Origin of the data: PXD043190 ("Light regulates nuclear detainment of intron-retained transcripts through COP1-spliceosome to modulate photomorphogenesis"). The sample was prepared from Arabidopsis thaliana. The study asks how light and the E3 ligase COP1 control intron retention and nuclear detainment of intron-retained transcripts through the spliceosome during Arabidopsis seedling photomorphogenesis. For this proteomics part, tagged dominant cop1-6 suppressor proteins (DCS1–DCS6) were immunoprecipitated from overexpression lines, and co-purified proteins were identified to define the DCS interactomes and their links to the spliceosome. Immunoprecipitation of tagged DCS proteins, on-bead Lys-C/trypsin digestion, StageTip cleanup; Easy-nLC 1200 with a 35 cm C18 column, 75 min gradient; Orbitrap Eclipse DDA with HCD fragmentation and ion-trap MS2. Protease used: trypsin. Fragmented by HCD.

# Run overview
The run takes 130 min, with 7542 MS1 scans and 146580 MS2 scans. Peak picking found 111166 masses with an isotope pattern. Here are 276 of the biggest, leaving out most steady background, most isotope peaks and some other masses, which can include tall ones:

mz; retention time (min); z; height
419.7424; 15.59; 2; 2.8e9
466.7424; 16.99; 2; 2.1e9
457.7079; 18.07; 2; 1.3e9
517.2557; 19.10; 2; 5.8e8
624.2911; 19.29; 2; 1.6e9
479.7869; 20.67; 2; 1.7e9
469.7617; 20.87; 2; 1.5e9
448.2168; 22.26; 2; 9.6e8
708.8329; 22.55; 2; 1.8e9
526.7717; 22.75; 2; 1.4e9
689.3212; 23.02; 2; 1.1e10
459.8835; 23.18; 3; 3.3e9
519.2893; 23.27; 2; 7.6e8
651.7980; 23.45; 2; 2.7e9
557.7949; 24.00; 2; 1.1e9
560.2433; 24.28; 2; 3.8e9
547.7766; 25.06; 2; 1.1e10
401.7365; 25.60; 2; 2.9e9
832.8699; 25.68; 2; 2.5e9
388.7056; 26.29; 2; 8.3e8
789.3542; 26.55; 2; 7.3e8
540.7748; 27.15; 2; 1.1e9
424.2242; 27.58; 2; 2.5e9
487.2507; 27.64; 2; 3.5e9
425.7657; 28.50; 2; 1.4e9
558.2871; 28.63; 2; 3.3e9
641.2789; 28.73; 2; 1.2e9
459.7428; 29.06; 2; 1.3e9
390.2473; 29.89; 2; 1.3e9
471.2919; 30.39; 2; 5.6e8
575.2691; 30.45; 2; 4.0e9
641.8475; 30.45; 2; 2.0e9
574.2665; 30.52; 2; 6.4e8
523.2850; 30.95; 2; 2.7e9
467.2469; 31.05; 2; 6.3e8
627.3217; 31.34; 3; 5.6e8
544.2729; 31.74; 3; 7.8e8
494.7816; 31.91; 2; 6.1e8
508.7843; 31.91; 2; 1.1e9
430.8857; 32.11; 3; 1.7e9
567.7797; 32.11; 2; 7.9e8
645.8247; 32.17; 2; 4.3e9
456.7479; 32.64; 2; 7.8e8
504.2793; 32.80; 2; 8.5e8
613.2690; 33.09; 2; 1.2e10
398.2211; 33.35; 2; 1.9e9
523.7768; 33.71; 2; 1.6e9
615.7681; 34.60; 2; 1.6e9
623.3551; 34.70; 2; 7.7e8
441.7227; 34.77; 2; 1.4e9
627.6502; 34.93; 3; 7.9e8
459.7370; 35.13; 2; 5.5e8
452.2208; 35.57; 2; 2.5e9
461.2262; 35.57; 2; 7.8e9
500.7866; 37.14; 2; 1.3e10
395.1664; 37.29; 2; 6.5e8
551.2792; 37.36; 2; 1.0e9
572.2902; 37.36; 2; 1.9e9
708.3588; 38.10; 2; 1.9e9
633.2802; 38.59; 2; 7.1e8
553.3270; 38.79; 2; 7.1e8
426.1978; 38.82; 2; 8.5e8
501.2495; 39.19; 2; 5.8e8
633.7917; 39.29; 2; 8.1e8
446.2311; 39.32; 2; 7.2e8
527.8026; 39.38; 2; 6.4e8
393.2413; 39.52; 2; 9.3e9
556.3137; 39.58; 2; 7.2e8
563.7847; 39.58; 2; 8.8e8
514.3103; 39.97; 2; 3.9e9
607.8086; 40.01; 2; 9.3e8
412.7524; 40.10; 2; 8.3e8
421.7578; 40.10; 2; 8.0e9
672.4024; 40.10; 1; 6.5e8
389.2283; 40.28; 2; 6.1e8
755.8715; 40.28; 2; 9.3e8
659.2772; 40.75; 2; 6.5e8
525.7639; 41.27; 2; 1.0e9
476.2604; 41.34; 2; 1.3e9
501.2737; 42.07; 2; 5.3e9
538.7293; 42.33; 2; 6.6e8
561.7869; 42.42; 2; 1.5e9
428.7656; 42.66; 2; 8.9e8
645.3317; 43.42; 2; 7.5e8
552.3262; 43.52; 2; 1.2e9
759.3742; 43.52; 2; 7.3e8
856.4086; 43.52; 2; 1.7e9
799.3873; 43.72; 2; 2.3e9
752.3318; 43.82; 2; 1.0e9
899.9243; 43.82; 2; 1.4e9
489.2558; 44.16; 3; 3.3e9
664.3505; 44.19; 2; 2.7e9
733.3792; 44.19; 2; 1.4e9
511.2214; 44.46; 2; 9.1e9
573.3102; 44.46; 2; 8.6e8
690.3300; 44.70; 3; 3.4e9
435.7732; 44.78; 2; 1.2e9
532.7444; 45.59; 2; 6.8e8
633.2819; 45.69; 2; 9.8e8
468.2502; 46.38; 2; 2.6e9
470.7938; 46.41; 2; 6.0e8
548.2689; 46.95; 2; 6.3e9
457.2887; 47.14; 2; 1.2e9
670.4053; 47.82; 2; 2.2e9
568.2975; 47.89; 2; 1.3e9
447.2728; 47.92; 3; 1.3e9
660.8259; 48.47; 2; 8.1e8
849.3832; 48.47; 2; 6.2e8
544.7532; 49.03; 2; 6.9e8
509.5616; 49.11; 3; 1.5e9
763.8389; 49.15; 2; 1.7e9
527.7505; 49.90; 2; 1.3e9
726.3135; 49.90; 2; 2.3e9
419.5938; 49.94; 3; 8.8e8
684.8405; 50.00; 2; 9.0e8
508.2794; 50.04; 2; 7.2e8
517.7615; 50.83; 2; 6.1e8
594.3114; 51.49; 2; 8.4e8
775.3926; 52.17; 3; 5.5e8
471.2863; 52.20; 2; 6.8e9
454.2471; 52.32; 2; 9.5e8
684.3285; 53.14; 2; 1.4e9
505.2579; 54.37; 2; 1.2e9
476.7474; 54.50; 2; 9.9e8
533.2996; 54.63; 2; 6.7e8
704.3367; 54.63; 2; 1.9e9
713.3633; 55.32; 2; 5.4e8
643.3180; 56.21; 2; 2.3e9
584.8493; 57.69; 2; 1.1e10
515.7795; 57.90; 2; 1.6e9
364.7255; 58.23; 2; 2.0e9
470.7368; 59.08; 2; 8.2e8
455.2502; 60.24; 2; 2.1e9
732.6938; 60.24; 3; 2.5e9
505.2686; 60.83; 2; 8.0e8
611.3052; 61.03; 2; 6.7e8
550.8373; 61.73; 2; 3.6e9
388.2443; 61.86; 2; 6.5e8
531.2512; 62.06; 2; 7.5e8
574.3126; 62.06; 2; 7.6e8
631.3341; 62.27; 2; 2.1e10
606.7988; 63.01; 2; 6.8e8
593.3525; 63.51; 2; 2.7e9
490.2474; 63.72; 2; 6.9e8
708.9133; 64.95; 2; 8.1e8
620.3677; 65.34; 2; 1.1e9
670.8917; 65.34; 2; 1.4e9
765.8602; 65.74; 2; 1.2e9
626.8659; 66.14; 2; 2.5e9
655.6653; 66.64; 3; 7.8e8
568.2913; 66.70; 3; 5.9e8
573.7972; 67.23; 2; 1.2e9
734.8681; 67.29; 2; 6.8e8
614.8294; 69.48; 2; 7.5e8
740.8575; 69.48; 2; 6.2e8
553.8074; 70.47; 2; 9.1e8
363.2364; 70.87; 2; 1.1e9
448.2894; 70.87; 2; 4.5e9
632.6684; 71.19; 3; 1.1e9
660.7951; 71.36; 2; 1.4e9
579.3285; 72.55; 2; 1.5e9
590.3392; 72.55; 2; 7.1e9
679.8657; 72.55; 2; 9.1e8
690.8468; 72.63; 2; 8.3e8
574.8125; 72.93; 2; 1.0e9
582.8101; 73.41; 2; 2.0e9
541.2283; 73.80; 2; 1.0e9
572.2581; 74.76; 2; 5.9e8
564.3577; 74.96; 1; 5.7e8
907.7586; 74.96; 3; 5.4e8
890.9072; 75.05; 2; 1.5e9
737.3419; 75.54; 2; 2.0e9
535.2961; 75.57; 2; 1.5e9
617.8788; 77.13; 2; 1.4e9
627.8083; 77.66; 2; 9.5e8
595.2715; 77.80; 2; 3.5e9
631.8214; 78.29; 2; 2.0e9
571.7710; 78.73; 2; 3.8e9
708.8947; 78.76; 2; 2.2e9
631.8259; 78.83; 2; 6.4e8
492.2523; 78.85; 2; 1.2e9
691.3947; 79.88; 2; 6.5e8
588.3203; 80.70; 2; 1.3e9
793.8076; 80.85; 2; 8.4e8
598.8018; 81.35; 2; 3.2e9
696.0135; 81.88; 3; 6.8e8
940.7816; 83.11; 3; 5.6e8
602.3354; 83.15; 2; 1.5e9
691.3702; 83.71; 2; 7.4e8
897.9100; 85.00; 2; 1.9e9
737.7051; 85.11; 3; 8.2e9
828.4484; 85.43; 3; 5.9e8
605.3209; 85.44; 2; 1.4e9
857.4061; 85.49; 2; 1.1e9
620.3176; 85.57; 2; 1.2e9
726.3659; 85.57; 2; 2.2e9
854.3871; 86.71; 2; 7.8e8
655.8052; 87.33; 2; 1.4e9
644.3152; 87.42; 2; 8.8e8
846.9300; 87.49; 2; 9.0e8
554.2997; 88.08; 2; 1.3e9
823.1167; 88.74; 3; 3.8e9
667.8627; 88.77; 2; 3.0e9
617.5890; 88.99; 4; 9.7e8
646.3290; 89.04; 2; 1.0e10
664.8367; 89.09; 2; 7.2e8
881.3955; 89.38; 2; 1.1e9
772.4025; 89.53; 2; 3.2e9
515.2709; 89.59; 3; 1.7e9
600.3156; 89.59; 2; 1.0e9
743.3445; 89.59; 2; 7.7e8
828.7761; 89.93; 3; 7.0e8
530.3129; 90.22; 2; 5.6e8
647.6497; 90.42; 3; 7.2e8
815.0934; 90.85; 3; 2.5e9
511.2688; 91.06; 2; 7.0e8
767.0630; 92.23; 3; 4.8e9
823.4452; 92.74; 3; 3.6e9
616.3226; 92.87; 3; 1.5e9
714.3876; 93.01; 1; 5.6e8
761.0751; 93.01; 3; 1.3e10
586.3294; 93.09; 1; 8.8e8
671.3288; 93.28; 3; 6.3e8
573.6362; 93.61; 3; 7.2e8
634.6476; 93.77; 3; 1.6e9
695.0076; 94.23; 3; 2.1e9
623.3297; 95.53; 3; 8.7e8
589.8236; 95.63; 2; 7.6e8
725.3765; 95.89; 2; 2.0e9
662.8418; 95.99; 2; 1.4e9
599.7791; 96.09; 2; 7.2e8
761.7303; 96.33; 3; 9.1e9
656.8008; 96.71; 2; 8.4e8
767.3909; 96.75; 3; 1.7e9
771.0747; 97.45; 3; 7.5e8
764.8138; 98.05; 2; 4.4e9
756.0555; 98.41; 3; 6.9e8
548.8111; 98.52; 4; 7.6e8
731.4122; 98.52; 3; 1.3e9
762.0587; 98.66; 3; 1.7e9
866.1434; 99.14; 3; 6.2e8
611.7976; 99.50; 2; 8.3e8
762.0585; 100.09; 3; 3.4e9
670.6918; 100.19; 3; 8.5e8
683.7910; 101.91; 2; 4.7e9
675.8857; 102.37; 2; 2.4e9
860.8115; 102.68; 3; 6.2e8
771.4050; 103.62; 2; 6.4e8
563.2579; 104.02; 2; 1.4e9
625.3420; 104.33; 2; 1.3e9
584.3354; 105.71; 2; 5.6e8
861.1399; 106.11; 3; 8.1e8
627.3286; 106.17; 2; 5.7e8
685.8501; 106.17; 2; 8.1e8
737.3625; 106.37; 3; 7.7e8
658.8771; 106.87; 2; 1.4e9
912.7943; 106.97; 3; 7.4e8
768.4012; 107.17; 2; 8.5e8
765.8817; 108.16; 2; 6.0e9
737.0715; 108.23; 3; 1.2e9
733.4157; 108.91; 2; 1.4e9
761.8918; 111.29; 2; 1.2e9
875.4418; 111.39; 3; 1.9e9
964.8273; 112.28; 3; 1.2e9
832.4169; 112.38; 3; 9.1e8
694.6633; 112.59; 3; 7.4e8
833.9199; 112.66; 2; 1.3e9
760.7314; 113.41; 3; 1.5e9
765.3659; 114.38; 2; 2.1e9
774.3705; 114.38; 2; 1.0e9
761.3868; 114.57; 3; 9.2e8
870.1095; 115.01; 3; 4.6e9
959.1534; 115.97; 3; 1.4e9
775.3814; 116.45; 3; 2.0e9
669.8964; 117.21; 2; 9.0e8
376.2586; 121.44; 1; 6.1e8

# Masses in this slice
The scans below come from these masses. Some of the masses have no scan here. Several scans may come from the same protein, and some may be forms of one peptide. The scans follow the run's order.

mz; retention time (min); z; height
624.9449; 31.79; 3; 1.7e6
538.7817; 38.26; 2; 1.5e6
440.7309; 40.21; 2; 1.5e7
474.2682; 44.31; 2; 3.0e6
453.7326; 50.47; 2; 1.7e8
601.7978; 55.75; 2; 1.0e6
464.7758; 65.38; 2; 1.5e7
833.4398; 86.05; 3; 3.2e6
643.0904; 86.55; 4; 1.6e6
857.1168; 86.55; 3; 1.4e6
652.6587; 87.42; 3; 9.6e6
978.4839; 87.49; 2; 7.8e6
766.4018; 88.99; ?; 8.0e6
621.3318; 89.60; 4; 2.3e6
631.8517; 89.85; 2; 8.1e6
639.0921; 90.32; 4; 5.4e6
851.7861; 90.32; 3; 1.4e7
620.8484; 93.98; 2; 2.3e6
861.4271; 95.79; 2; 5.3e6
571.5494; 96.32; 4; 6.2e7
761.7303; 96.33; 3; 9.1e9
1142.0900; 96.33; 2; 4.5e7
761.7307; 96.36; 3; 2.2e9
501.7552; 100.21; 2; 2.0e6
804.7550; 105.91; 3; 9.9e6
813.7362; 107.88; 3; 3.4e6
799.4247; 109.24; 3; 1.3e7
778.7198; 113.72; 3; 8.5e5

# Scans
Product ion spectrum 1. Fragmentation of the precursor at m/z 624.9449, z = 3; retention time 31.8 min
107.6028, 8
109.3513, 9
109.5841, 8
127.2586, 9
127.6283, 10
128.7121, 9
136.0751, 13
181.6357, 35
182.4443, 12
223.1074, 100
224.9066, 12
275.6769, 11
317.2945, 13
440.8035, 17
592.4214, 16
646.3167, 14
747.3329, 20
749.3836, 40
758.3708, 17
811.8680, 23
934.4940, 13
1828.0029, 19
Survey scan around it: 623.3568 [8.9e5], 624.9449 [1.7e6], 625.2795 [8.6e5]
Assigned peaks: y7 (749.3836), y9 (934.4940), y12²⁺ (646.3167), y15²⁺ (811.8680), a2 (223.1074), imm. Y (136.0751)
Ranking: {"SYESDNENGKPTADFAK": "90%"}
Source protein: K(+) efflux antiporter 2, chloroplastic (KEA2, O65272)

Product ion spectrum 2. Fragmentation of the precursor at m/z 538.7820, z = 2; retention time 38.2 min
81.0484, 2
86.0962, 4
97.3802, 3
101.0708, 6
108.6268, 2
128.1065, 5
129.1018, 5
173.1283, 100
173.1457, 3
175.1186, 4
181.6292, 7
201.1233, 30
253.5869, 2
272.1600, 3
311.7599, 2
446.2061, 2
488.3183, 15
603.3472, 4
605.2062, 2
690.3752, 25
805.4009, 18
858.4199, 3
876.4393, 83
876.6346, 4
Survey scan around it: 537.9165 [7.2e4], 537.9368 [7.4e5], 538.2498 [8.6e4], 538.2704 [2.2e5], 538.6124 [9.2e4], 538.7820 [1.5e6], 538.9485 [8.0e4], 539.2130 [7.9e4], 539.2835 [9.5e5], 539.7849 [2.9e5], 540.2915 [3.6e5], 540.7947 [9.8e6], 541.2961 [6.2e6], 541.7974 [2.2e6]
Assigned peaks: y1 (175.1186), y4 (488.3183), y5 (603.3472), y6 (690.3752), y7 (805.4009), y8 (876.4393), b2 (201.1233), b3 (272.1600), a2 (173.1283), imm. L/I (86.0962)
Ranking: {"TVADSDSIIR": "99%"}
Source protein: Uncharacterized protein AT4g27750 (At4g27750, Q9T097)

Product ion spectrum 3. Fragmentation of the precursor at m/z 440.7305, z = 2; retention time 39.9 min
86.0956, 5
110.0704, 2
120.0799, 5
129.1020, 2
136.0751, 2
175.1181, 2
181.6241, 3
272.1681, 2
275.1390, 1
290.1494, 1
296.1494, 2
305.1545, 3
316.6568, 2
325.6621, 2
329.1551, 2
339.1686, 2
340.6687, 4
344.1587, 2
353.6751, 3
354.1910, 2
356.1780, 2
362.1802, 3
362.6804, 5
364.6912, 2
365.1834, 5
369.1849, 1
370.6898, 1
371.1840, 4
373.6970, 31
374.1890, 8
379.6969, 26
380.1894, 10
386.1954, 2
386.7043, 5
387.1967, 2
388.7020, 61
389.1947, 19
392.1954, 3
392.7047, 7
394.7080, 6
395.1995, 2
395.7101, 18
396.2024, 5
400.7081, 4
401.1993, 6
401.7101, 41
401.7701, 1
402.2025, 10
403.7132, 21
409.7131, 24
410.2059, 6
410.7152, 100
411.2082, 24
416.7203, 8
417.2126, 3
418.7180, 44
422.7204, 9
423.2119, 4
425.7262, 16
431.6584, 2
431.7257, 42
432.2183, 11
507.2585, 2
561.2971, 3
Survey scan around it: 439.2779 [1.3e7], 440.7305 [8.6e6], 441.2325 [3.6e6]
Assigned peaks: nothing assigned
Ranking: unassigned

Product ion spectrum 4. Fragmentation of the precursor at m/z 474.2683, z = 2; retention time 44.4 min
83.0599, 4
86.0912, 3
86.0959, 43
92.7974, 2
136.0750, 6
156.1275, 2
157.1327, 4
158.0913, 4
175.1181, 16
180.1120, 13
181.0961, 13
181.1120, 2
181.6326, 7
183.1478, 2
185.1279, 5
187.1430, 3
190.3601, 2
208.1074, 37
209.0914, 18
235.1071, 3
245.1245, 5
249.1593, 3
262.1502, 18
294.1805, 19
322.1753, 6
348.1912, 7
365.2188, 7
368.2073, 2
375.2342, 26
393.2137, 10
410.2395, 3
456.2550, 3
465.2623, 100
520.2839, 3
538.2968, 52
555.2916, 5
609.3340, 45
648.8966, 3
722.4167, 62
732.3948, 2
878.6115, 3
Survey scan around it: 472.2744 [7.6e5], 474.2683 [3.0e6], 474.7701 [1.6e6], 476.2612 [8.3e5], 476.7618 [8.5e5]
Assigned peaks: y1 (175.1181), y2 (262.1502), y3 (375.2342), y4 (538.2968), y5 (609.3340), y6 (722.4167), b4 (410.2395), y1-NH3 (158.0913), y2-NH3 (245.1245), y4-H2O (520.2839), b2-H2O (208.1074), b2-NH3 (209.0914), b3-NH3 (322.1753), b4-NH3 (393.2137), b5-H2O (555.2916), p-H2O²⁺ (465.2623), internal LA-CO (157.1327), internal LA (185.1279), internal AY (235.1071), internal LAY (348.1912), imm. L/I (86.0959), imm. Y (136.0750)
Ranking: {"QPLAYISR": "99%"}
Source protein: Isopentenyl-diphosphate delta-isomerase (MDF20.5, Q9FM77)

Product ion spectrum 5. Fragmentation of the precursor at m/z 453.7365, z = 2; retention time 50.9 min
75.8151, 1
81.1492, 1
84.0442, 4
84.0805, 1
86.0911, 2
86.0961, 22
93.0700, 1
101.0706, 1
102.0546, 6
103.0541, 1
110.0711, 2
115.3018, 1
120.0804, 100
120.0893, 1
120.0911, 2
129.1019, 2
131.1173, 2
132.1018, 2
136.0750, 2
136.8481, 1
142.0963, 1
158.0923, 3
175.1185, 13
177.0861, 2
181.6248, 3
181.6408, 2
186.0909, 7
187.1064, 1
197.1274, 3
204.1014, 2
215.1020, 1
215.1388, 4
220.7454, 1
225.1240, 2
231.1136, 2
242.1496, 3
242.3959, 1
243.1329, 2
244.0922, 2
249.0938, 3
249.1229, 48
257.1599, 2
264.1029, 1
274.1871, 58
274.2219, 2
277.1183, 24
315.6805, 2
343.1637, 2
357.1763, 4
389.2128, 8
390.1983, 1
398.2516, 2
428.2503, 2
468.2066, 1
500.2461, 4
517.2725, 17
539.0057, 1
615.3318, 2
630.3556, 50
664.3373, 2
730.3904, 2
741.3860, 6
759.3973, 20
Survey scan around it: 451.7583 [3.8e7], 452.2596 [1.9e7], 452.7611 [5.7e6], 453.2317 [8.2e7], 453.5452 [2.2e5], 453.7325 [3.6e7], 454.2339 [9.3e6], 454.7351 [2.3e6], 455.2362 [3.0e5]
Assigned peaks: y1 (175.1185), y2 (274.1871), y3 (389.2128), y4 (517.2725), y5 (630.3556), y5²⁺ (315.6805), y6 (759.3973), b2 (277.1183), b3 (390.1983), y1-NH3 (158.0923), y2-NH3 (257.1599), y6-H2O (741.3860), b4-H2O (500.2461), a2 (249.1229), internal DV-CO (187.1064), internal DV (215.1020), internal EL-CO (215.1388), internal EL-H2O (225.1240), internal LQ (242.1496), internal EL (243.1329), internal QD (244.0922), internal LQD (357.1763), imm. E-H2O (84.0442), imm. L/I (86.0961), imm. Q (101.0706), imm. E (102.0546), imm. F (120.0804)
Ranking: {"FELQDVR": "99%"}
Source protein: K(+) efflux antiporter 2, chloroplastic (KEA2, O65272)

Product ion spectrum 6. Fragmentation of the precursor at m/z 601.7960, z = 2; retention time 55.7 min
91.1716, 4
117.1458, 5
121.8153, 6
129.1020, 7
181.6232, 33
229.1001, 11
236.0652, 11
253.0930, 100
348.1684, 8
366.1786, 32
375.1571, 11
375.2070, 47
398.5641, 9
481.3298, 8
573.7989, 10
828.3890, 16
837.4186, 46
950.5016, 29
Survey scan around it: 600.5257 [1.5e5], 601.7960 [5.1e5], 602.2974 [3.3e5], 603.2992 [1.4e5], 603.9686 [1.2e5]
Assigned peaks: y3 (375.2070), y7 (837.4186), y8 (950.5016), b2 (253.0930), b3 (366.1786), b7 (828.3890), y1-H2O (129.1020), b3-H2O (348.1684), internal PM (229.1001)
Ranking: {"DHIFSVEPMK": "80%"}
Source protein: Uncharacterized protein AT4g27750 (At4g27750, Q9T097), if the peptide is right

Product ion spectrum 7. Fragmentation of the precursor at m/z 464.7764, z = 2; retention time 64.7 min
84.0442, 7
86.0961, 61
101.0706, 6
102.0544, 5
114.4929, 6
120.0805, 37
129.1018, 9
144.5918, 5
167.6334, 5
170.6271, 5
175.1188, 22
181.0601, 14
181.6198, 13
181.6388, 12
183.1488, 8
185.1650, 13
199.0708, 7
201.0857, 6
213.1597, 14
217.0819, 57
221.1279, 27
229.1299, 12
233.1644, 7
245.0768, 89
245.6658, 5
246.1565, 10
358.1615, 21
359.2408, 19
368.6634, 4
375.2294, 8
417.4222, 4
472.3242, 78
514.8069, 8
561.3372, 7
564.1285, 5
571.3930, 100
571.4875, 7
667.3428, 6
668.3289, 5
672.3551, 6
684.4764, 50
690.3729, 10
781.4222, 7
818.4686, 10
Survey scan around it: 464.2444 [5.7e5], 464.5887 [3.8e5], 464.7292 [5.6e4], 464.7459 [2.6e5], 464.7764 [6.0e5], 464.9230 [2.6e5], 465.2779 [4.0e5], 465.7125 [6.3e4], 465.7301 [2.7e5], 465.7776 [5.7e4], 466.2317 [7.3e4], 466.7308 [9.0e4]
Assigned peaks: y1 (175.1188), y2 (246.1565), y3 (359.2408), y4 (472.3242), y5 (571.3930), y6 (684.4764), b2 (245.0768), b3 (358.1615), y2-NH3 (229.1299), a2 (217.0819), internal IV-CO (185.1650), internal IV (213.1597), imm. E-H2O (84.0442), imm. L/I (86.0961), imm. E (102.0544)
Ranking: {"DEIVLIAR": "99%"}
Source protein: Probable methyltransferase PMT9 (At5g14430, Q8VZV7)

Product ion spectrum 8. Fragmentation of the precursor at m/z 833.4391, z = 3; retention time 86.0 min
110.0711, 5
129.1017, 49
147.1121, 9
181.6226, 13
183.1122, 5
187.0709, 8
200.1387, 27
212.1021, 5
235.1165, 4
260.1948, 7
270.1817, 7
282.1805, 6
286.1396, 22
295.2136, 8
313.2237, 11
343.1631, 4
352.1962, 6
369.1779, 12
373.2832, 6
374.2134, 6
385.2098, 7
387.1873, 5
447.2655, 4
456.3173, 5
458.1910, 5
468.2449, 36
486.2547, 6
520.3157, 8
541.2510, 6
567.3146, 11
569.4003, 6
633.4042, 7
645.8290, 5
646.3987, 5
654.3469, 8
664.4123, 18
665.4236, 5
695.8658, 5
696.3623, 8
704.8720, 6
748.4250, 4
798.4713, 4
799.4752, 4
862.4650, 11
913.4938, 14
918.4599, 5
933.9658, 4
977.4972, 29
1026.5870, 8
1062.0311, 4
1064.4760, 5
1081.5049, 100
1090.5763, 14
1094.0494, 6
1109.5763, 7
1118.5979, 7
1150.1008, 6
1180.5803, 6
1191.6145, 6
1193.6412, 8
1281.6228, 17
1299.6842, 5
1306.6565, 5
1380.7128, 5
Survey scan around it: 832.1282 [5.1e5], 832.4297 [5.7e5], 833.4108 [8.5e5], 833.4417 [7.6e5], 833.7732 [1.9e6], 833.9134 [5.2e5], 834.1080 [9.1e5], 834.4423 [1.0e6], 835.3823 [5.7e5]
Assigned peaks: y1 (147.1121), y2 (260.1948), y3 (373.2832), y4 (520.3157), y5 (633.4042), y6 (748.4250), y7 (862.4650), y8 (977.4972), y9 (1090.5763), y10 (1191.6145), y20²⁺ (1150.1008), b2 (200.1387), b3 (313.2237), b6 (664.4123), b11 (1193.6412), b12²⁺ (654.3469), b13²⁺ (704.8720), y1-H2O (129.1017), y4-CH4SO (456.3173), y5-CH4SO (569.4003), y7-CH4SO (798.4713), y8-CH4SO (913.4938), y9-CH4SO (1026.5870), b2-NH3 (183.1122), b3-H2O (295.2136), b6-H2O (646.3987), b10-H2O (1118.5979), b12-NH3²⁺ (645.8290), b13-H2O²⁺ (695.8658), b13-NH3²⁺ (696.3623), internal LDN (343.1631), internal ITH (352.1962), internal IM[Oxidation]L (374.2134), internal LDND (458.1910), imm. H (110.0711), y7-CH4SO 13C (799.4752)
Ranking: {"AKIITHPNFNGNTLDNDIM[Oxidation]LIK": "99%"}
Source protein: Trypsin (P00761, Sus scrofa), a common contaminant

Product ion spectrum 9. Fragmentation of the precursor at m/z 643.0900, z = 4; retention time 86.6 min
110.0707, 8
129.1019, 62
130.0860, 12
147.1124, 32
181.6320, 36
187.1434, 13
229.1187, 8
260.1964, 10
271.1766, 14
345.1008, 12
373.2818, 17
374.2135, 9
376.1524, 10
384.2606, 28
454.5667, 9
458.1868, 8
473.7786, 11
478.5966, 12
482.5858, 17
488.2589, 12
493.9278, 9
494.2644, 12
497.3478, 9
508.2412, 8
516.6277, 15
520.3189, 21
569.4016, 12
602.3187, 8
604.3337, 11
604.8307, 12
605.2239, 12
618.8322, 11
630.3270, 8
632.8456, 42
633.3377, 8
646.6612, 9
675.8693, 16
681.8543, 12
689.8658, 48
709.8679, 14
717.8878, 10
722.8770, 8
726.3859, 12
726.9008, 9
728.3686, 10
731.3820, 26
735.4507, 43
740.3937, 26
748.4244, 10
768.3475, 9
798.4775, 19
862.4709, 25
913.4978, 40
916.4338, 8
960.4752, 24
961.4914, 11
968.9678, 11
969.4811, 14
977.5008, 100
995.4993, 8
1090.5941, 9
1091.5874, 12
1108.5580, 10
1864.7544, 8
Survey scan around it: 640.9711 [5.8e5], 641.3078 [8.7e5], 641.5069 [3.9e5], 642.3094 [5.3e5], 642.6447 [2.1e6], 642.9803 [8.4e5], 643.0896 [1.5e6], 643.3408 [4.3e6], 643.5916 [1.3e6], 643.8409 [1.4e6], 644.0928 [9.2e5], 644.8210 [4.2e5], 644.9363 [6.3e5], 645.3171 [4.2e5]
Compared with scan 8, the neutral mass is about 71.04 Da heavier. Shared peaks include that scan's y1, y2, y3, y4, y6, y7, y8 and y9. Moved by the same mass, divided by the ion's charge: that scan's b2 to 271.1766 (b3 here), b3 to 384.2606 (b4 here), b6 to 735.4507 (b7 here), b12²⁺ to 689.8658 (b13²⁺ here), b13²⁺ to 740.3937 (b14²⁺ here).
Assigned peaks: y1 (147.1124), y2 (260.1964), y3 (373.2818), y3²⁺ (187.1434), y4 (520.3189), y6 (748.4244), y7 (862.4709), y8 (977.5008), y9 (1090.5941), y12²⁺ (681.8543), b3 (271.1766), b4 (384.2606), b5 (497.3478), b7 (735.4507), b9²⁺ (473.7786), b11²⁺ (604.3337), b12²⁺ (632.8456), b13²⁺ (689.8658), b14²⁺ (740.3937), b14³⁺ (493.9278), b18²⁺ (968.9678), y1-H2O (129.1019), y1-NH3 (130.0860), y5-CH4SO (569.4016), y7-CH4SO (798.4775), y8-CH4SO (913.4978), y8-NH3 (960.4752), b14-H2O²⁺ (731.3820), internal LD (229.1187), internal IM[Oxidation]L (374.2135), internal DIM[Oxidation] (376.1524), internal LDND (458.1868), imm. H (110.0707), b14³⁺ 13C (494.2644), b11²⁺ 13C (604.8307)
Ranking: {"AAKIITHPNFNGNTLDNDIM[Oxidation]LIK": "99%"}
Source protein: Trypsin (P00761, Sus scrofa), a common contaminant

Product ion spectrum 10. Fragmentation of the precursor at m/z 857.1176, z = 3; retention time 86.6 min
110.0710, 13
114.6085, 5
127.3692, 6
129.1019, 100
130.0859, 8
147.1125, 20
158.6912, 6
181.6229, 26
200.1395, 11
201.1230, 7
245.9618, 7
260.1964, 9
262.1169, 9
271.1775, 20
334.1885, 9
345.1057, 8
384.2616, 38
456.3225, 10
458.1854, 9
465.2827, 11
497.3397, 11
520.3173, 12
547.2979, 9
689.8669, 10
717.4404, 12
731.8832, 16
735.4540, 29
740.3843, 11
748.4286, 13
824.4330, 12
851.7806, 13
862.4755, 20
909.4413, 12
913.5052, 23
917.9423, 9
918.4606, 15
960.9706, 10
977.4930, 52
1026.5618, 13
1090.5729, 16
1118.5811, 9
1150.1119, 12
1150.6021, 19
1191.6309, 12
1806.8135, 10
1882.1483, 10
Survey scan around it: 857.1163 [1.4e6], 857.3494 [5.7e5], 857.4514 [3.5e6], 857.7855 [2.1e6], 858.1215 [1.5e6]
Same neutral mass as scan 9, in a different charge state and at about the same time. The peaks in common include that scan's b14²⁺, y1, y2, y4, y6, y7, y8 and y9.
Assigned peaks: y1 (147.1125), y2 (260.1964), y4 (520.3173), y6 (748.4286), y7 (862.4755), y8 (977.4930), y9 (1090.5729), y10 (1191.6309), y16²⁺ (917.9423), y20²⁺ (1150.1119), b3 (271.1775), b4 (384.2616), b5 (497.3397), b7 (735.4540), b13²⁺ (689.8669), b14²⁺ (740.3843), y1-H2O (129.1019), y1-NH3 (130.0859), y4-CH4SO (456.3225), y8-CH4SO (913.5052), y16-NH3²⁺ (909.4413), b7-H2O (717.4404), b14-NH3²⁺ (731.8832), internal AK (200.1395), internal NF (262.1169), internal DND (345.1057), internal LDND (458.1854), internal IITH (465.2827), imm. H (110.0710)
Ranking: {"AAKIITHPNFNGNTLDNDIM[Oxidation]LIK": "99%"}
Source protein: Trypsin (P00761, Sus scrofa), a common contaminant

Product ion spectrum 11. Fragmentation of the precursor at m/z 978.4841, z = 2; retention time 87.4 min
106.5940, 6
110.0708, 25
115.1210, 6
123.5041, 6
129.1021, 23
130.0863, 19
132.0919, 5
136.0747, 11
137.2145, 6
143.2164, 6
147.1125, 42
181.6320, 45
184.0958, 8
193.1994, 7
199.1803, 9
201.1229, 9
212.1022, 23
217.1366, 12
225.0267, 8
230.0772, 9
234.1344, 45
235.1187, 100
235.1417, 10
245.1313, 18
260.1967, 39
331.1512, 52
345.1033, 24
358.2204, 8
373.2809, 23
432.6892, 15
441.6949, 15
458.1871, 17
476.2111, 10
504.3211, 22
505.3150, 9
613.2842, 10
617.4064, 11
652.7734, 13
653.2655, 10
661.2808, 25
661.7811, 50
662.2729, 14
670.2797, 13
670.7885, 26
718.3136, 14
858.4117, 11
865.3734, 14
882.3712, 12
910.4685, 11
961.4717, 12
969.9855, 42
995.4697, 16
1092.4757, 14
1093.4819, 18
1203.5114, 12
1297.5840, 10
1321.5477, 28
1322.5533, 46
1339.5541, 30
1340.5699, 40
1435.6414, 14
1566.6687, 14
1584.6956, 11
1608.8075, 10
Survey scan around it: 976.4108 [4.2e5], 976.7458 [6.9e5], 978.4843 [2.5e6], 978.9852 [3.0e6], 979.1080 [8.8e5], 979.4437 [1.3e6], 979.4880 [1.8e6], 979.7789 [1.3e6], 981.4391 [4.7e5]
Relative to scan 8, the neutral mass is about 542.34 Da lighter. Recurring here: that scan's y1, y2 and y3.
Assigned peaks: y1 (147.1125), y2 (260.1967), y3 (373.2809), y4 (504.3211), y5 (617.4064), b2 (235.1187), b8²⁺ (441.6949), b9 (995.4697), b12 (1339.5541), b12²⁺ (670.2797), y1-H2O (129.1021), y1-NH3 (130.0863), b3-H2O (331.1512), b8-H2O²⁺ (432.6892), b10-H2O (1092.4757), b12-H2O (1321.5477), b12-H2O²⁺ (661.2808), b13-NH3²⁺ (718.3136), b14-NH3 (1566.6687), internal PN (212.1022), internal IM-CO (217.1366), internal DN (230.0772), internal IM (245.1313), internal DND (345.1033), internal LDND (458.1871), imm. H (110.0708), b10-H2O 13C (1093.4819)
Ranking: {"HPNFNGNTLDNDIMLIK": "99%"}
Source protein: Trypsin (P00761, Sus scrofa), a common contaminant

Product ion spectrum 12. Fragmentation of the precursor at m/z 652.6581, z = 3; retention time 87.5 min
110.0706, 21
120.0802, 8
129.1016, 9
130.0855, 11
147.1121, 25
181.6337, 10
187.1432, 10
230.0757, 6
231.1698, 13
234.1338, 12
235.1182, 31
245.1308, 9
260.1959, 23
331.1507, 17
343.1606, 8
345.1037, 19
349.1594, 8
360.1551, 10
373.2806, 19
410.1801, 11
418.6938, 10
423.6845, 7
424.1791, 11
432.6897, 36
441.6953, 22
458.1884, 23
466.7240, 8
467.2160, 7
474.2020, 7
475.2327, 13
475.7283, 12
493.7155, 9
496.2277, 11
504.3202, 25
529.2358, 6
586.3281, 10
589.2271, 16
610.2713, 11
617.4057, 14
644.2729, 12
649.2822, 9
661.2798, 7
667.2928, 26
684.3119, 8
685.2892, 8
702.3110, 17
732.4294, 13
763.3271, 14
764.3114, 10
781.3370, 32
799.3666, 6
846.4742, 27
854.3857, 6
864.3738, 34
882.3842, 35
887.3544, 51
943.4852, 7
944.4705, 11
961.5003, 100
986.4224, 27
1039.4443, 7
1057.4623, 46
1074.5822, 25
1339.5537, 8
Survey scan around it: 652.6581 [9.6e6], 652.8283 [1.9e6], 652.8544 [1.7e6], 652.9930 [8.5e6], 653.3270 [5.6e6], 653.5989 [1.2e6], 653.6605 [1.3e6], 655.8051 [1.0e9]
The same neutral mass as scan 11, in a different charge state and at about the same time. Recurring here: that scan's b2, b8²⁺, b12, y1, y2, y3, y4 and y5.
Assigned peaks: y1 (147.1121), y2 (260.1959), y3 (373.2806), y3²⁺ (187.1432), y4 (504.3202), y5 (617.4057), y6 (732.4294), y7 (846.4742), y8 (961.5003), y9 (1074.5822), b2 (235.1182), b3 (349.1594), b4 (496.2277), b5 (610.2713), b6 (667.2928), b7 (781.3370), b8 (882.3842), b8²⁺ (441.6953), b12 (1339.5537), y1-H2O (129.1016), y1-NH3 (130.0855), y8-H2O (943.4852), y8-NH3 (944.4705), b3-H2O (331.1507), b6-H2O (649.2822), b7-H2O (763.3271), b7-NH3 (764.3114), b8-H2O (864.3738), b8-H2O²⁺ (432.6897), b12-H2O²⁺ (661.2798), a8 (854.3857), internal DN (230.0757), internal IM (245.1308), internal LDN (343.1606), internal DND (345.1037), internal DIM (360.1551), internal LDND (458.1884), internal NDIM (474.2020), internal PNFNGN (644.2729), imm. H (110.0706), imm. F (120.0802)
Ranking: {"HPNFNGNTLDNDIMLIK": "99%"}
Source protein: Trypsin (P00761, Sus scrofa), a common contaminant

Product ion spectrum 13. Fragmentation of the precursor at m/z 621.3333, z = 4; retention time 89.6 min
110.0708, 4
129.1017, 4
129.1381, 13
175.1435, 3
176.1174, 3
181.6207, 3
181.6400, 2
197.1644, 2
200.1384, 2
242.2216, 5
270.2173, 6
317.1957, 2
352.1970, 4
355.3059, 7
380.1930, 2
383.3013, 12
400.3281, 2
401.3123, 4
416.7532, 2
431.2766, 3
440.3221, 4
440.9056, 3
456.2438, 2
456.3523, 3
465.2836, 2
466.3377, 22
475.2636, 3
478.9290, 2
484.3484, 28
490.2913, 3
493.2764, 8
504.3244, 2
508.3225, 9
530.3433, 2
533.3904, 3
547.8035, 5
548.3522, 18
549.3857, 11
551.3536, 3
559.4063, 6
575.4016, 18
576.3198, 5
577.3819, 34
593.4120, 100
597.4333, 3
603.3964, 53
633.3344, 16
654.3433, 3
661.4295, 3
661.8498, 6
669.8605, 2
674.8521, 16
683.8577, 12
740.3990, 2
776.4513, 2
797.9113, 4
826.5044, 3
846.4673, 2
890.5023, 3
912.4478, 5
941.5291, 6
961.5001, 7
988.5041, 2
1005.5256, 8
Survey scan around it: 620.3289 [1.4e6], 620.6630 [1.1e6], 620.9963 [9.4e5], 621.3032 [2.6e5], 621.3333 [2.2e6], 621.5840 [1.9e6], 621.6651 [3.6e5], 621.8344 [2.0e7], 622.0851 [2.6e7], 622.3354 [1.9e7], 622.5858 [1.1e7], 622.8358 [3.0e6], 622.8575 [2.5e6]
Relative to scan 8, this peptide measures about 15.99 Da lighter. The peaks in common include that scan's b2 and b12²⁺. Moved by the same mass: scan 8's y4 to 504.3244, y7 to 846.4673, y8 to 961.5001.
Assigned peaks: y4 (504.3244), y7 (846.4673), y8 (961.5001), b2 (200.1384), b12²⁺ (654.3433), y1-H2O (129.1017), imm. H (110.0708)
Ranking: {"AKIITHPNFNGNTLDNDIMLIK": "60%"}
Source protein: Trypsin (P00761, Sus scrofa), a common contaminant, if the peptide is right

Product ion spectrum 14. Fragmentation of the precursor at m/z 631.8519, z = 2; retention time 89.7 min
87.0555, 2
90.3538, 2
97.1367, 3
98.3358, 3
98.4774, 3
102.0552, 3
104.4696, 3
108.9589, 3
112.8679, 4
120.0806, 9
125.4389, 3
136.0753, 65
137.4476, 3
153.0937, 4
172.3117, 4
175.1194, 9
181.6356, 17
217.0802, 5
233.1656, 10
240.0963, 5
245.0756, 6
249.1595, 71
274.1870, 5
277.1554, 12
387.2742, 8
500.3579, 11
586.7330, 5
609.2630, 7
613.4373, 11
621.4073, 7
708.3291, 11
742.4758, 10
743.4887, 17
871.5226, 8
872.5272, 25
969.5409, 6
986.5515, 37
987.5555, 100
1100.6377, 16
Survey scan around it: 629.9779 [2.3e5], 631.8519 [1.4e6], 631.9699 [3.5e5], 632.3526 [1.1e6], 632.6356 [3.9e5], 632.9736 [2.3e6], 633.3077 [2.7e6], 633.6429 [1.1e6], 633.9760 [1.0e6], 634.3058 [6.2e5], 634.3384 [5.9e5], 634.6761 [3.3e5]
Assigned peaks: y1 (175.1194), y2 (274.1870), y3 (387.2742), y4 (500.3579), y5 (613.4373), y6 (742.4758), y7 (871.5226), y8 (986.5515), b2 (277.1554), y8-NH3 (969.5409), a2 (249.1595), internal DE-CO (217.0802), internal DE (245.0756), imm. E (102.0552), imm. Y (136.0753)
Ranking: {"YLDEEILIVR": "99%"}
Source protein: Probable plastid-lipid-associated protein 13, chloroplastic (PAP13, Q8S9M1)

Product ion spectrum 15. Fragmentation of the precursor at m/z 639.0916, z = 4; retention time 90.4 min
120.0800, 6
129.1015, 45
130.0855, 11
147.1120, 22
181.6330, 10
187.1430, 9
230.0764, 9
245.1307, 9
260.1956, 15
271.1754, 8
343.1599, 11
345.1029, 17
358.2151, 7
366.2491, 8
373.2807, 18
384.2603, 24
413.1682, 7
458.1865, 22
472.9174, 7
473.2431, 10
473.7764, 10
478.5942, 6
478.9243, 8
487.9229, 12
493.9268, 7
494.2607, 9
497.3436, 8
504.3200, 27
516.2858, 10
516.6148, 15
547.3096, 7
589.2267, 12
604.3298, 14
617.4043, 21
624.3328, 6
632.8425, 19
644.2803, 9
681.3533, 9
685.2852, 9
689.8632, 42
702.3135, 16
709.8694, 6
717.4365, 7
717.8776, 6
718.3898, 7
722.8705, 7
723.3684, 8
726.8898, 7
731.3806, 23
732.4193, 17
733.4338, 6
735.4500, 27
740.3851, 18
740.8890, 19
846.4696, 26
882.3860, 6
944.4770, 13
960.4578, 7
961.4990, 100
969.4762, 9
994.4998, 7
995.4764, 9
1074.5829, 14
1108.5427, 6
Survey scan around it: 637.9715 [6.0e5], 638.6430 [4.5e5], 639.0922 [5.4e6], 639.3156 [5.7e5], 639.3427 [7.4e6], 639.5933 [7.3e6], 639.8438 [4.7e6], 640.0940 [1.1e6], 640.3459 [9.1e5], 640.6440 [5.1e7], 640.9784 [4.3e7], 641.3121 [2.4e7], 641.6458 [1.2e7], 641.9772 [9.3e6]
Against scan 9, the neutral mass is about 15.99 Da lighter. The peaks in common include scan 9's b12²⁺, b13²⁺, b14²⁺, b14³⁺, y1, y2, y3 and y3²⁺. Shifted by that mass: that scan's y4 to 504.3200, y7 to 846.4696, y8 to 961.4990, y9 to 1074.5829.
Assigned peaks: y1 (147.1120), y2 (260.1956), y3 (373.2807), y3²⁺ (187.1430), y4 (504.3200), y5 (617.4043), y7 (846.4696), y8 (961.4990), y9 (1074.5829), b3 (271.1754), b4 (384.2603), b5 (497.3436), b7 (735.4500), b9²⁺ (473.7764), b10²⁺ (547.3096), b11²⁺ (604.3298), b12²⁺ (632.8425), b13²⁺ (689.8632), b14²⁺ (740.3851), b14³⁺ (493.9268), y1-H2O (129.1015), y1-NH3 (130.0855), y8-NH3 (944.4770), y17-H2O²⁺ (969.4762), b4-H2O (366.2491), b7-H2O (717.4365), b12-NH3²⁺ (624.3328), b13-NH3²⁺ (681.3533), b14-H2O²⁺ (731.3806), b18-NH3²⁺ (960.4578), internal DN (230.0764), internal IM (245.1307), internal LDN (343.1599), internal DND (345.1029), internal IML (358.2151), internal LDND (458.1865), internal DIML (473.2431), internal PNFNGN (644.2803), imm. F (120.0800), b14³⁺ 13C (494.2607), b14²⁺ 13C (740.8890)
Ranking: {"AAKIITHPNFNGNTLDNDIMLIK": "99%"}
Source protein: Trypsin (P00761, Sus scrofa), a common contaminant

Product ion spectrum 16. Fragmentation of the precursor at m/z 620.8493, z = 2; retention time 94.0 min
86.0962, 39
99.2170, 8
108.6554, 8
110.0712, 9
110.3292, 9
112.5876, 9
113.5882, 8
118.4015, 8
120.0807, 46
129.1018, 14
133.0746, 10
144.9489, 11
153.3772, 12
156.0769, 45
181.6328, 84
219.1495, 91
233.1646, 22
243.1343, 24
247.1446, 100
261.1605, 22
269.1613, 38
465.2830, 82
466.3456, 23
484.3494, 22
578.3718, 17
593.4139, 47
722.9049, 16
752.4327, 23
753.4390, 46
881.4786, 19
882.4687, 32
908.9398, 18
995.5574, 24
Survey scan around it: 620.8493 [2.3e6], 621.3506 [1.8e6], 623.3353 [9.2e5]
Assigned peaks: y1 (156.0769), y2 (269.1613), y4 (465.2830), y5 (578.3718), y7 (752.4327), y8 (881.4786), b2 (247.1446), a2 (219.1495), internal FL-CO (233.1646), internal LE (243.1343), internal FL (261.1605), imm. L/I (86.0962), imm. H (110.0712), imm. F (120.0807)
Ranking: {"VFLESSLPVIH": "99%"}
Source protein: UMP-CMP kinase 3 (UMK3, O04905)

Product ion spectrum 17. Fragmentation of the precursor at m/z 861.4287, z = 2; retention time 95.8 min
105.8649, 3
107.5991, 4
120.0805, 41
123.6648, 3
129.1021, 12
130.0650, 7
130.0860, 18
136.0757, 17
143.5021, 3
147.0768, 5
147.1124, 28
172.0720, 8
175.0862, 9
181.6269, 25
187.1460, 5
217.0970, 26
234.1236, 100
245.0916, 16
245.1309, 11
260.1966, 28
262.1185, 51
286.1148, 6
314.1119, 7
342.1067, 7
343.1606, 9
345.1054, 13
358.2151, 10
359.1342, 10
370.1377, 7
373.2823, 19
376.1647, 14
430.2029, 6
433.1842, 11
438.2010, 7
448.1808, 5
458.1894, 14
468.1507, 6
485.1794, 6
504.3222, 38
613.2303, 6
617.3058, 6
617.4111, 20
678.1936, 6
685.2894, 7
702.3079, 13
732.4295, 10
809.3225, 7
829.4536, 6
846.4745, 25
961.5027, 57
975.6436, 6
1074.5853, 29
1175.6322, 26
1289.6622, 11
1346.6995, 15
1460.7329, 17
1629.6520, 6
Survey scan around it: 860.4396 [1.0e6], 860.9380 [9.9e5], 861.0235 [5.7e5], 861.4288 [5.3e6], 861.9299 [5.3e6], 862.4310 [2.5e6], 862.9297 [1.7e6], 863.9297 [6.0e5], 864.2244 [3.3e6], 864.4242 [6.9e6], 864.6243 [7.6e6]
Compared with scan 12, the neutral mass is about 234.11 Da lighter. The peaks in common include scan 12's y2, y3, y4, y5, y6, y7, y8 and y9. Shifted by that mass: scan 12's b4 to 262.1185 (b2 here), b5 to 376.1647 (b3 here), b6 to 433.1842 (b4 here).
Assigned peaks: y1 (147.1124), y2 (260.1966), y3 (373.2823), y4 (504.3222), y5 (617.4111), y6 (732.4295), y7 (846.4745), y8 (961.5027), y9 (1074.5853), y10 (1175.6322), y11 (1289.6622), y12 (1346.6995), y13 (1460.7329), b2 (262.1185), b3 (376.1647), b4 (433.1842), y1-H2O (129.1021), y1-NH3 (130.0860), y7-NH3 (829.4536), b2-NH3 (245.0916), b3-NH3 (359.1342), a2 (234.1236), internal NG (172.0720), internal IM (245.1309), internal NGN (286.1148), internal LDN (343.1606), internal DND (345.1054), internal IML (358.2151), internal LDND (458.1894), imm. F (120.0805)
Ranking: {"NFNGNTLDNDIMLIK": "99%"}
Source protein: Trypsin (P00761, Sus scrofa), a common contaminant

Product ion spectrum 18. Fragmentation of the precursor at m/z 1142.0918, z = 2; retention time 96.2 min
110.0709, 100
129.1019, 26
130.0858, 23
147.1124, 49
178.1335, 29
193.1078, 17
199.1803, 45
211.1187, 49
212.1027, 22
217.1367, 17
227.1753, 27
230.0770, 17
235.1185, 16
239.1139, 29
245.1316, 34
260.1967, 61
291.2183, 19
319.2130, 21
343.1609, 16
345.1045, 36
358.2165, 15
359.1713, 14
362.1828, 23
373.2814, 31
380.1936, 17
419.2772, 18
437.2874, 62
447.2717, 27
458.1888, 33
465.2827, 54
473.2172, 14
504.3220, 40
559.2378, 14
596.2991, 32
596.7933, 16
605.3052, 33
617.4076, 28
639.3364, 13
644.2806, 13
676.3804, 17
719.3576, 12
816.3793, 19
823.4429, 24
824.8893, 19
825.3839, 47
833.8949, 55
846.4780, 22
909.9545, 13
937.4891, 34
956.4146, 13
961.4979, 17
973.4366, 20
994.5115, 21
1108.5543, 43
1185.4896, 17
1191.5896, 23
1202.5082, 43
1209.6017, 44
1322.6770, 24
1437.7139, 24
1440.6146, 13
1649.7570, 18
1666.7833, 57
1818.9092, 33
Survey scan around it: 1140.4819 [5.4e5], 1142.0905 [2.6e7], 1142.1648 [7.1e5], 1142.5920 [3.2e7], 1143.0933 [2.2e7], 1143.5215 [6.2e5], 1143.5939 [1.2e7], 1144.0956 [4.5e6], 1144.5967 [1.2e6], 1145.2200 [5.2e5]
Compared with scan 15, this peptide measures about 270.17 Da lighter. The peaks in common include that scan's y1, y2, y3, y4, y5, y7 and y8. Shifted by that mass, divided by the ion's charge: that scan's b5 to 227.1753 (b2 here), b7 to 465.2827 (b4 here), b14²⁺ to 605.3052 (b11²⁺ here).
Assigned peaks: y1 (147.1124), y2 (260.1967), y3 (373.2814), y4 (504.3220), y5 (617.4076), y7 (846.4780), y8 (961.4979), y16 (1818.9092), y16²⁺ (909.9545), b2 (227.1753), b4 (465.2827), b6 (676.3804), b7 (823.4429), b8 (937.4891), b9 (994.5115), b10 (1108.5543), b11 (1209.6017), b11²⁺ (605.3052), b12 (1322.6770), b13 (1437.7139), b13²⁺ (719.3576), b15 (1666.7833), b15²⁺ (833.8949), y1-H2O (129.1019), y1-NH3 (130.0858), b4-H2O (447.2717), b11-H2O (1191.5896), b11-H2O²⁺ (596.2991), b11-NH3²⁺ (596.7933), b15-NH3 (1649.7570), b15-H2O²⁺ (824.8893), b15-NH3²⁺ (825.3839), a2 (199.1803), a4 (437.2874), internal TH-CO (211.1187), internal PN (212.1027), internal IM-CO (217.1367), internal DN (230.0770), internal HP (235.1185), internal TH (239.1139), internal IM (245.1316), internal LDN (343.1609), internal DND (345.1045), internal IML (358.2165), internal PNF (359.1713), internal LDND (458.1888), internal PNFN (473.2172), internal PNFNGN (644.2806), imm. H (110.0709)
Ranking: {"IITHPNFNGNTLDNDIMLIK": "99%"}
Source protein: Trypsin (P00761, Sus scrofa), a common contaminant

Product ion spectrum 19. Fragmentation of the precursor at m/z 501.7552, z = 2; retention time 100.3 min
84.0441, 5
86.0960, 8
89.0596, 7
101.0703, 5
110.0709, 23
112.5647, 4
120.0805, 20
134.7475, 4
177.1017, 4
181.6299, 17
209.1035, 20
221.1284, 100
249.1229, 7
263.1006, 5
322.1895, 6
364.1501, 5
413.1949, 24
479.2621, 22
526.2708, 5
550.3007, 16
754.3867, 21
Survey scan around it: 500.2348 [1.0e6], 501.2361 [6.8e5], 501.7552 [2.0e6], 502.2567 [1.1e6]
Assigned peaks: y3 (413.1949), y4 (526.2708), y6 (754.3867), b2 (249.1229), b3 (364.1501), a2 (221.1284), internal HA (209.1035), internal FD (263.1006), internal IHA (322.1895), internal DLIH (479.2621), imm. L/I (86.0960), imm. H (110.0709), imm. F (120.0805)
Ranking: {"TFDLIHAW": "95%"}
Source protein: Probable methyltransferase PMT9 (At5g14430, Q8VZV7)

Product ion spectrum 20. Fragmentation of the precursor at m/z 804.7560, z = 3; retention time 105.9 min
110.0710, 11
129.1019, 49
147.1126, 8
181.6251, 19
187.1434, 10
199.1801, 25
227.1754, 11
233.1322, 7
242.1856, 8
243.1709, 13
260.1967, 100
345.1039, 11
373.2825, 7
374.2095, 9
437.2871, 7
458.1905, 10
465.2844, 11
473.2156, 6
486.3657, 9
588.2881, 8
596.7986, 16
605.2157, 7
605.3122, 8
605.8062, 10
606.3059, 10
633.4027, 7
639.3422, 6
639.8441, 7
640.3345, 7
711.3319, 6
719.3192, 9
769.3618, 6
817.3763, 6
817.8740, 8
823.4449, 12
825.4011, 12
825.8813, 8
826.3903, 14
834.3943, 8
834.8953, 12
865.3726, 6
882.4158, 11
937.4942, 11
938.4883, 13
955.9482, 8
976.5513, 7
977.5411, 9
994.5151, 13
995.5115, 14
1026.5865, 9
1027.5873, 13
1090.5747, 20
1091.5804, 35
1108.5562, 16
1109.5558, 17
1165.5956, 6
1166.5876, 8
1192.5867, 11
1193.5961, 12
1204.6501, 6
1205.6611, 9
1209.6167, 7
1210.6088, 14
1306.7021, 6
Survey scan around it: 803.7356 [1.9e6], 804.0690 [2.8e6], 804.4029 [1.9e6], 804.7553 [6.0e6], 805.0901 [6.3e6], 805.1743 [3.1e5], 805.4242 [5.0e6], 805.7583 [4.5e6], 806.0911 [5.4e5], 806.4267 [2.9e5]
Compared with scan 18, this peptide measures about 129.08 Da heavier. The peaks in common include scan 18's b2, b4, b7, b8, b9, b10, b11 and b11²⁺. Shifted by that mass: that scan's y4 to 633.4027 (y5 here), y8 to 1090.5747 (y9 here).
Assigned peaks: y2 (260.1967), y3 (373.2825), y3²⁺ (187.1434), y4 (486.3657), y5 (633.4027), y9 (1090.5747), b2 (227.1754), b4 (465.2844), b7 (823.4449), b8 (937.4942), b9 (994.5151), b10 (1108.5562), b11 (1209.6167), b11²⁺ (605.3122), y2-H2O (242.1856), y2-NH3 (243.1709), y9-CH4SO (1026.5865), b11-NH3 (1192.5867), b11-NH3²⁺ (596.7986), a2 (199.1801), a4 (437.2871), internal DND (345.1039), internal IM[Oxidation]L (374.2095), internal LDND (458.1905), internal PNFN (473.2156), imm. H (110.0710), b9 13C (995.5115), b10 13C (1109.5558), b11-NH3 13C (1193.5961)
Ranking: {"IITHPNFNGNTLDNDIM[Oxidation]LIKL": "99%"}
Source protein: Trypsin (P00761, Sus scrofa), a common contaminant

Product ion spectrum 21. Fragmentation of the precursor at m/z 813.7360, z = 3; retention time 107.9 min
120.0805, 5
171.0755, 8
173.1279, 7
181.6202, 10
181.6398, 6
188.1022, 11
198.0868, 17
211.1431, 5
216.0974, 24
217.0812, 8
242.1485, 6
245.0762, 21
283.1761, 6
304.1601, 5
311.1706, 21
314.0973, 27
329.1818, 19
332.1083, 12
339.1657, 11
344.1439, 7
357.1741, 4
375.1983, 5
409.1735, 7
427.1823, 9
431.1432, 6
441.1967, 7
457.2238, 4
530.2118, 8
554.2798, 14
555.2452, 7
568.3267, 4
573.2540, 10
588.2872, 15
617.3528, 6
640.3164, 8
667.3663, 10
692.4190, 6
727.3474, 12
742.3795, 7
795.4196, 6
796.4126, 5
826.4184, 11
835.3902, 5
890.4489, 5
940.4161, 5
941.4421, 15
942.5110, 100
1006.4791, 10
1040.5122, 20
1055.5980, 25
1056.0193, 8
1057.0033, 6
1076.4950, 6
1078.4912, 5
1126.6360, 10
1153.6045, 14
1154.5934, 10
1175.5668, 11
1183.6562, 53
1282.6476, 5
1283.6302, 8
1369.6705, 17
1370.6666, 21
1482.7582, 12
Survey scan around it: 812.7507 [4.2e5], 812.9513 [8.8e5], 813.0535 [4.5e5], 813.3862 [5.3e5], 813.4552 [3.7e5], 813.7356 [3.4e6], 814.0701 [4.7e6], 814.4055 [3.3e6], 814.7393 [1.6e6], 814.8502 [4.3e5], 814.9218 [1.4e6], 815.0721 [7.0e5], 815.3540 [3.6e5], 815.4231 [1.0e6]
Assigned peaks: y2 (304.1601), y3 (375.1983), y3²⁺ (188.1022), y5 (640.3164), y6 (727.3474), y7 (826.4184), y8 (941.4421), y9 (1040.5122), y10 (1153.6045), y11 (1282.6476), y12 (1369.6705), y13 (1482.7582), y18²⁺ (1006.4791), y19²⁺ (1056.0193), b2 (216.0974), b3 (329.1818), b2-H2O (198.0868), b3-H2O (311.1706), b9-NH3 (940.4161), internal DEV (344.1439), internal GEDE (431.1432), y12 13C (1370.6666)
Ranking: {"NTIVGEDEVLSEIVDVSHQAER": "99%"}
Source protein: K(+) efflux antiporter 2, chloroplastic (KEA2, O65272)
Probably mixed in: DESIGALPIDDLIEK (2+), giving b2 (245.0762), b3 (332.1083), b6 (573.2540), y5 (617.3528), y8 (942.5110), y9 (1055.5980), y10 (1126.6360), y11 (1183.6562)

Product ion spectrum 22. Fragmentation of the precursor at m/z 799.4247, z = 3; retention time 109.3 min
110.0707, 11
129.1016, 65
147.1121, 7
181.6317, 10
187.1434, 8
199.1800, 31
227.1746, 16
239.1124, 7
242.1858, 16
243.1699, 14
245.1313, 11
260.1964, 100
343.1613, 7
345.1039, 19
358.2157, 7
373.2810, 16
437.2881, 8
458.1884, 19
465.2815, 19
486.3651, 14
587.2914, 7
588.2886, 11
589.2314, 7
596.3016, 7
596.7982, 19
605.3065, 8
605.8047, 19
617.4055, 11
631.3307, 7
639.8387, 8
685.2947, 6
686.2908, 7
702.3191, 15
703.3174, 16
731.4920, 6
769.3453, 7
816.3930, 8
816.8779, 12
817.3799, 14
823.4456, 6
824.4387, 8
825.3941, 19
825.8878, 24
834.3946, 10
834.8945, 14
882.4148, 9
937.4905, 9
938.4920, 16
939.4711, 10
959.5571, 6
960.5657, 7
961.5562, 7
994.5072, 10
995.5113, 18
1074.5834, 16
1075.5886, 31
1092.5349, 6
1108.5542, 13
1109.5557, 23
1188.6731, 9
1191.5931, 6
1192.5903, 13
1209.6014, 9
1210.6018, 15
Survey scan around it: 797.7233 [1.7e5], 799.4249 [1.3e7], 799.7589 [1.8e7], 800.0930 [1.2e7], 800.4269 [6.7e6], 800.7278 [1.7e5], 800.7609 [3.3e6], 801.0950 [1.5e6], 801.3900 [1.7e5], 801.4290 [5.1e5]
Against scan 20, this peptide measures about 15.99 Da lighter. Shared peaks include that scan's b9, b10, b11, b11²⁺, y2, y3, y3²⁺ and y4. Moved by the same mass: that scan's y5 to 617.4055, y9 to 1074.5834.
Assigned peaks: y2 (260.1964), y3 (373.2810), y3²⁺ (187.1434), y4 (486.3651), y5 (617.4055), y8 (959.5571), y9 (1074.5834), b2 (227.1746), b4 (465.2815), b7 (823.4456), b8 (937.4905), b9 (994.5072), b10 (1108.5542), b11 (1209.6014), b11²⁺ (605.3065), y2-H2O (242.1858), y2-NH3 (243.1699), b11-H2O (1191.5931), b11-H2O²⁺ (596.3016), a2 (199.1800), a4 (437.2881), internal TH (239.1124), internal IM (245.1313), internal LDN (343.1613), internal DND (345.1039), internal IML (358.2157), internal LDND (458.1884), imm. H (110.0707), y8 13C (960.5657)
Ranking: {"IITHPNFNGNTLDNDIMLIKL": "99%"}
Source protein: Trypsin (P00761, Sus scrofa), a common contaminant

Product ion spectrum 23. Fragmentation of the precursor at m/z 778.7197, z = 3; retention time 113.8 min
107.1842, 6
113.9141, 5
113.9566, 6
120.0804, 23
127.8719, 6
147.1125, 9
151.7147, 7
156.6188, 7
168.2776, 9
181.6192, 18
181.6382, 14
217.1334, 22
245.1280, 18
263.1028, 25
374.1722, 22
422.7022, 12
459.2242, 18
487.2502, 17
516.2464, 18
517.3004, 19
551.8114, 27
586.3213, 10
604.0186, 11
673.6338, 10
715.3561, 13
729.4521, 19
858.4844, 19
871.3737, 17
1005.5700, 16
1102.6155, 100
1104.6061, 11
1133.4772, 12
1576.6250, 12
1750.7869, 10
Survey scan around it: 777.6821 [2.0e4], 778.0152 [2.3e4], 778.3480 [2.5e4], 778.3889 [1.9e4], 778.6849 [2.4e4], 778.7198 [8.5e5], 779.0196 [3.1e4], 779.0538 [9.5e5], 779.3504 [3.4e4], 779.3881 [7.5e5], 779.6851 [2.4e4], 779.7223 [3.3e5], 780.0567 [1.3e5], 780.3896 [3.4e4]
Assigned peaks: y1 (147.1125), y4 (517.3004), y6 (729.4521), y7 (858.4844), y8 (1005.5700), y9 (1102.6155), y9²⁺ (551.8114), b9 (871.3737), b11 (1133.4772), internal PF-CO (217.1334), internal PF (245.1280), internal FD (263.1028), internal PFE (374.1722), internal PVFD (459.2242), internal PFELV (586.3213), imm. F (120.0804)
Ranking: {"ENSASEGPVFDVPFELVELQK": "90%"}
Source protein: Protein kinase superfamily protein (AN1_LOCUS10583, A0A654F213)

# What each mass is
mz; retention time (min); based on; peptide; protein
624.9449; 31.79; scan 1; SYESDNENGKPTADFAK; KEA2
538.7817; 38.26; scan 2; TVADSDSIIR; Uncharacterized protein AT4g27750 (Q9T097)
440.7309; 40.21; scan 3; no label; -
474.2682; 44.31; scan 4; QPLAYISR; MDF20.5
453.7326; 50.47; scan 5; FELQDVR; KEA2
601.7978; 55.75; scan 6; DHIFSVEPMK (uncertain); Uncharacterized protein AT4g27750 (Q9T097), if the peptide is right
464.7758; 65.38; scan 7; DEIVLIAR; At5g14430
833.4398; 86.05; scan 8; AKIITHPNFNGNTLDNDIM[Oxidation]LIK; Trypsin (P00761) of Sus scrofa, a contaminant
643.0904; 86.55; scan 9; AAKIITHPNFNGNTLDNDIM[Oxidation]LIK; Trypsin (P00761) of Sus scrofa, a contaminant
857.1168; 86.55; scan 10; AAKIITHPNFNGNTLDNDIM[Oxidation]LIK; Trypsin (P00761) of Sus scrofa, a contaminant
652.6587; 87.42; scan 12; HPNFNGNTLDNDIMLIK; Trypsin (P00761) of Sus scrofa, a contaminant
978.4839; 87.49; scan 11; HPNFNGNTLDNDIMLIK; Trypsin (P00761) of Sus scrofa, a contaminant
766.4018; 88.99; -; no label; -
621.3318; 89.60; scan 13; AKIITHPNFNGNTLDNDIMLIK (uncertain); Trypsin (P00761) of Sus scrofa, a contaminant, if the peptide is right
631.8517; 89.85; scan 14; YLDEEILIVR; PAP13
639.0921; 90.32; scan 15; AAKIITHPNFNGNTLDNDIMLIK; Trypsin (P00761) of Sus scrofa, a contaminant
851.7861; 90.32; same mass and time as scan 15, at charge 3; AAKIITHPNFNGNTLDNDIMLIK; Trypsin (P00761) of Sus scrofa, a contaminant
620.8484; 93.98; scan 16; VFLESSLPVIH; UMK3
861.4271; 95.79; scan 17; NFNGNTLDNDIMLIK; Trypsin (P00761) of Sus scrofa, a contaminant
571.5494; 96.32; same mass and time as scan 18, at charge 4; IITHPNFNGNTLDNDIMLIK; Trypsin (P00761) of Sus scrofa, a contaminant
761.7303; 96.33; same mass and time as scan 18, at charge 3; IITHPNFNGNTLDNDIMLIK; Trypsin (P00761) of Sus scrofa, a contaminant
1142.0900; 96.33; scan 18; IITHPNFNGNTLDNDIMLIK; Trypsin (P00761) of Sus scrofa, a contaminant
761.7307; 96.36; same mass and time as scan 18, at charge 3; IITHPNFNGNTLDNDIMLIK; Trypsin (P00761) of Sus scrofa, a contaminant
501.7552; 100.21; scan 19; TFDLIHAW; At5g14430
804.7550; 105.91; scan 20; IITHPNFNGNTLDNDIM[Oxidation]LIKL; Trypsin (P00761) of Sus scrofa, a contaminant
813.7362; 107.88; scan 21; NTIVGEDEVLSEIVDVSHQAER; KEA2
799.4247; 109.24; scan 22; IITHPNFNGNTLDNDIMLIKL; Trypsin (P00761) of Sus scrofa, a contaminant
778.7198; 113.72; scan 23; ENSASEGPVFDVPFELVELQK; Protein kinase superfamily protein (A0A654F213)

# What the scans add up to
- Scans 1, 5 and 21: 3 peptides of K(+) efflux antiporter 2, chloroplastic (KEA2, O65272). These scans cover residues 367-388, 403-419 and 956-962 of its 1174 residues.
- Scans 7 and 19: 2 peptides of Probable methyltransferase PMT9 (At5g14430, Q8VZV7). These scans cover residues 517-524 and 593-600 of its 612 residues.
- Scans 8, 9, 10, 11, 12, 15, 17, 18, 20 and 22: 6 peptides of Trypsin (P00761, Sus scrofa), a common contaminant. These scans cover residues 75-98 of its 231 residues. Scan 13 may belong here too.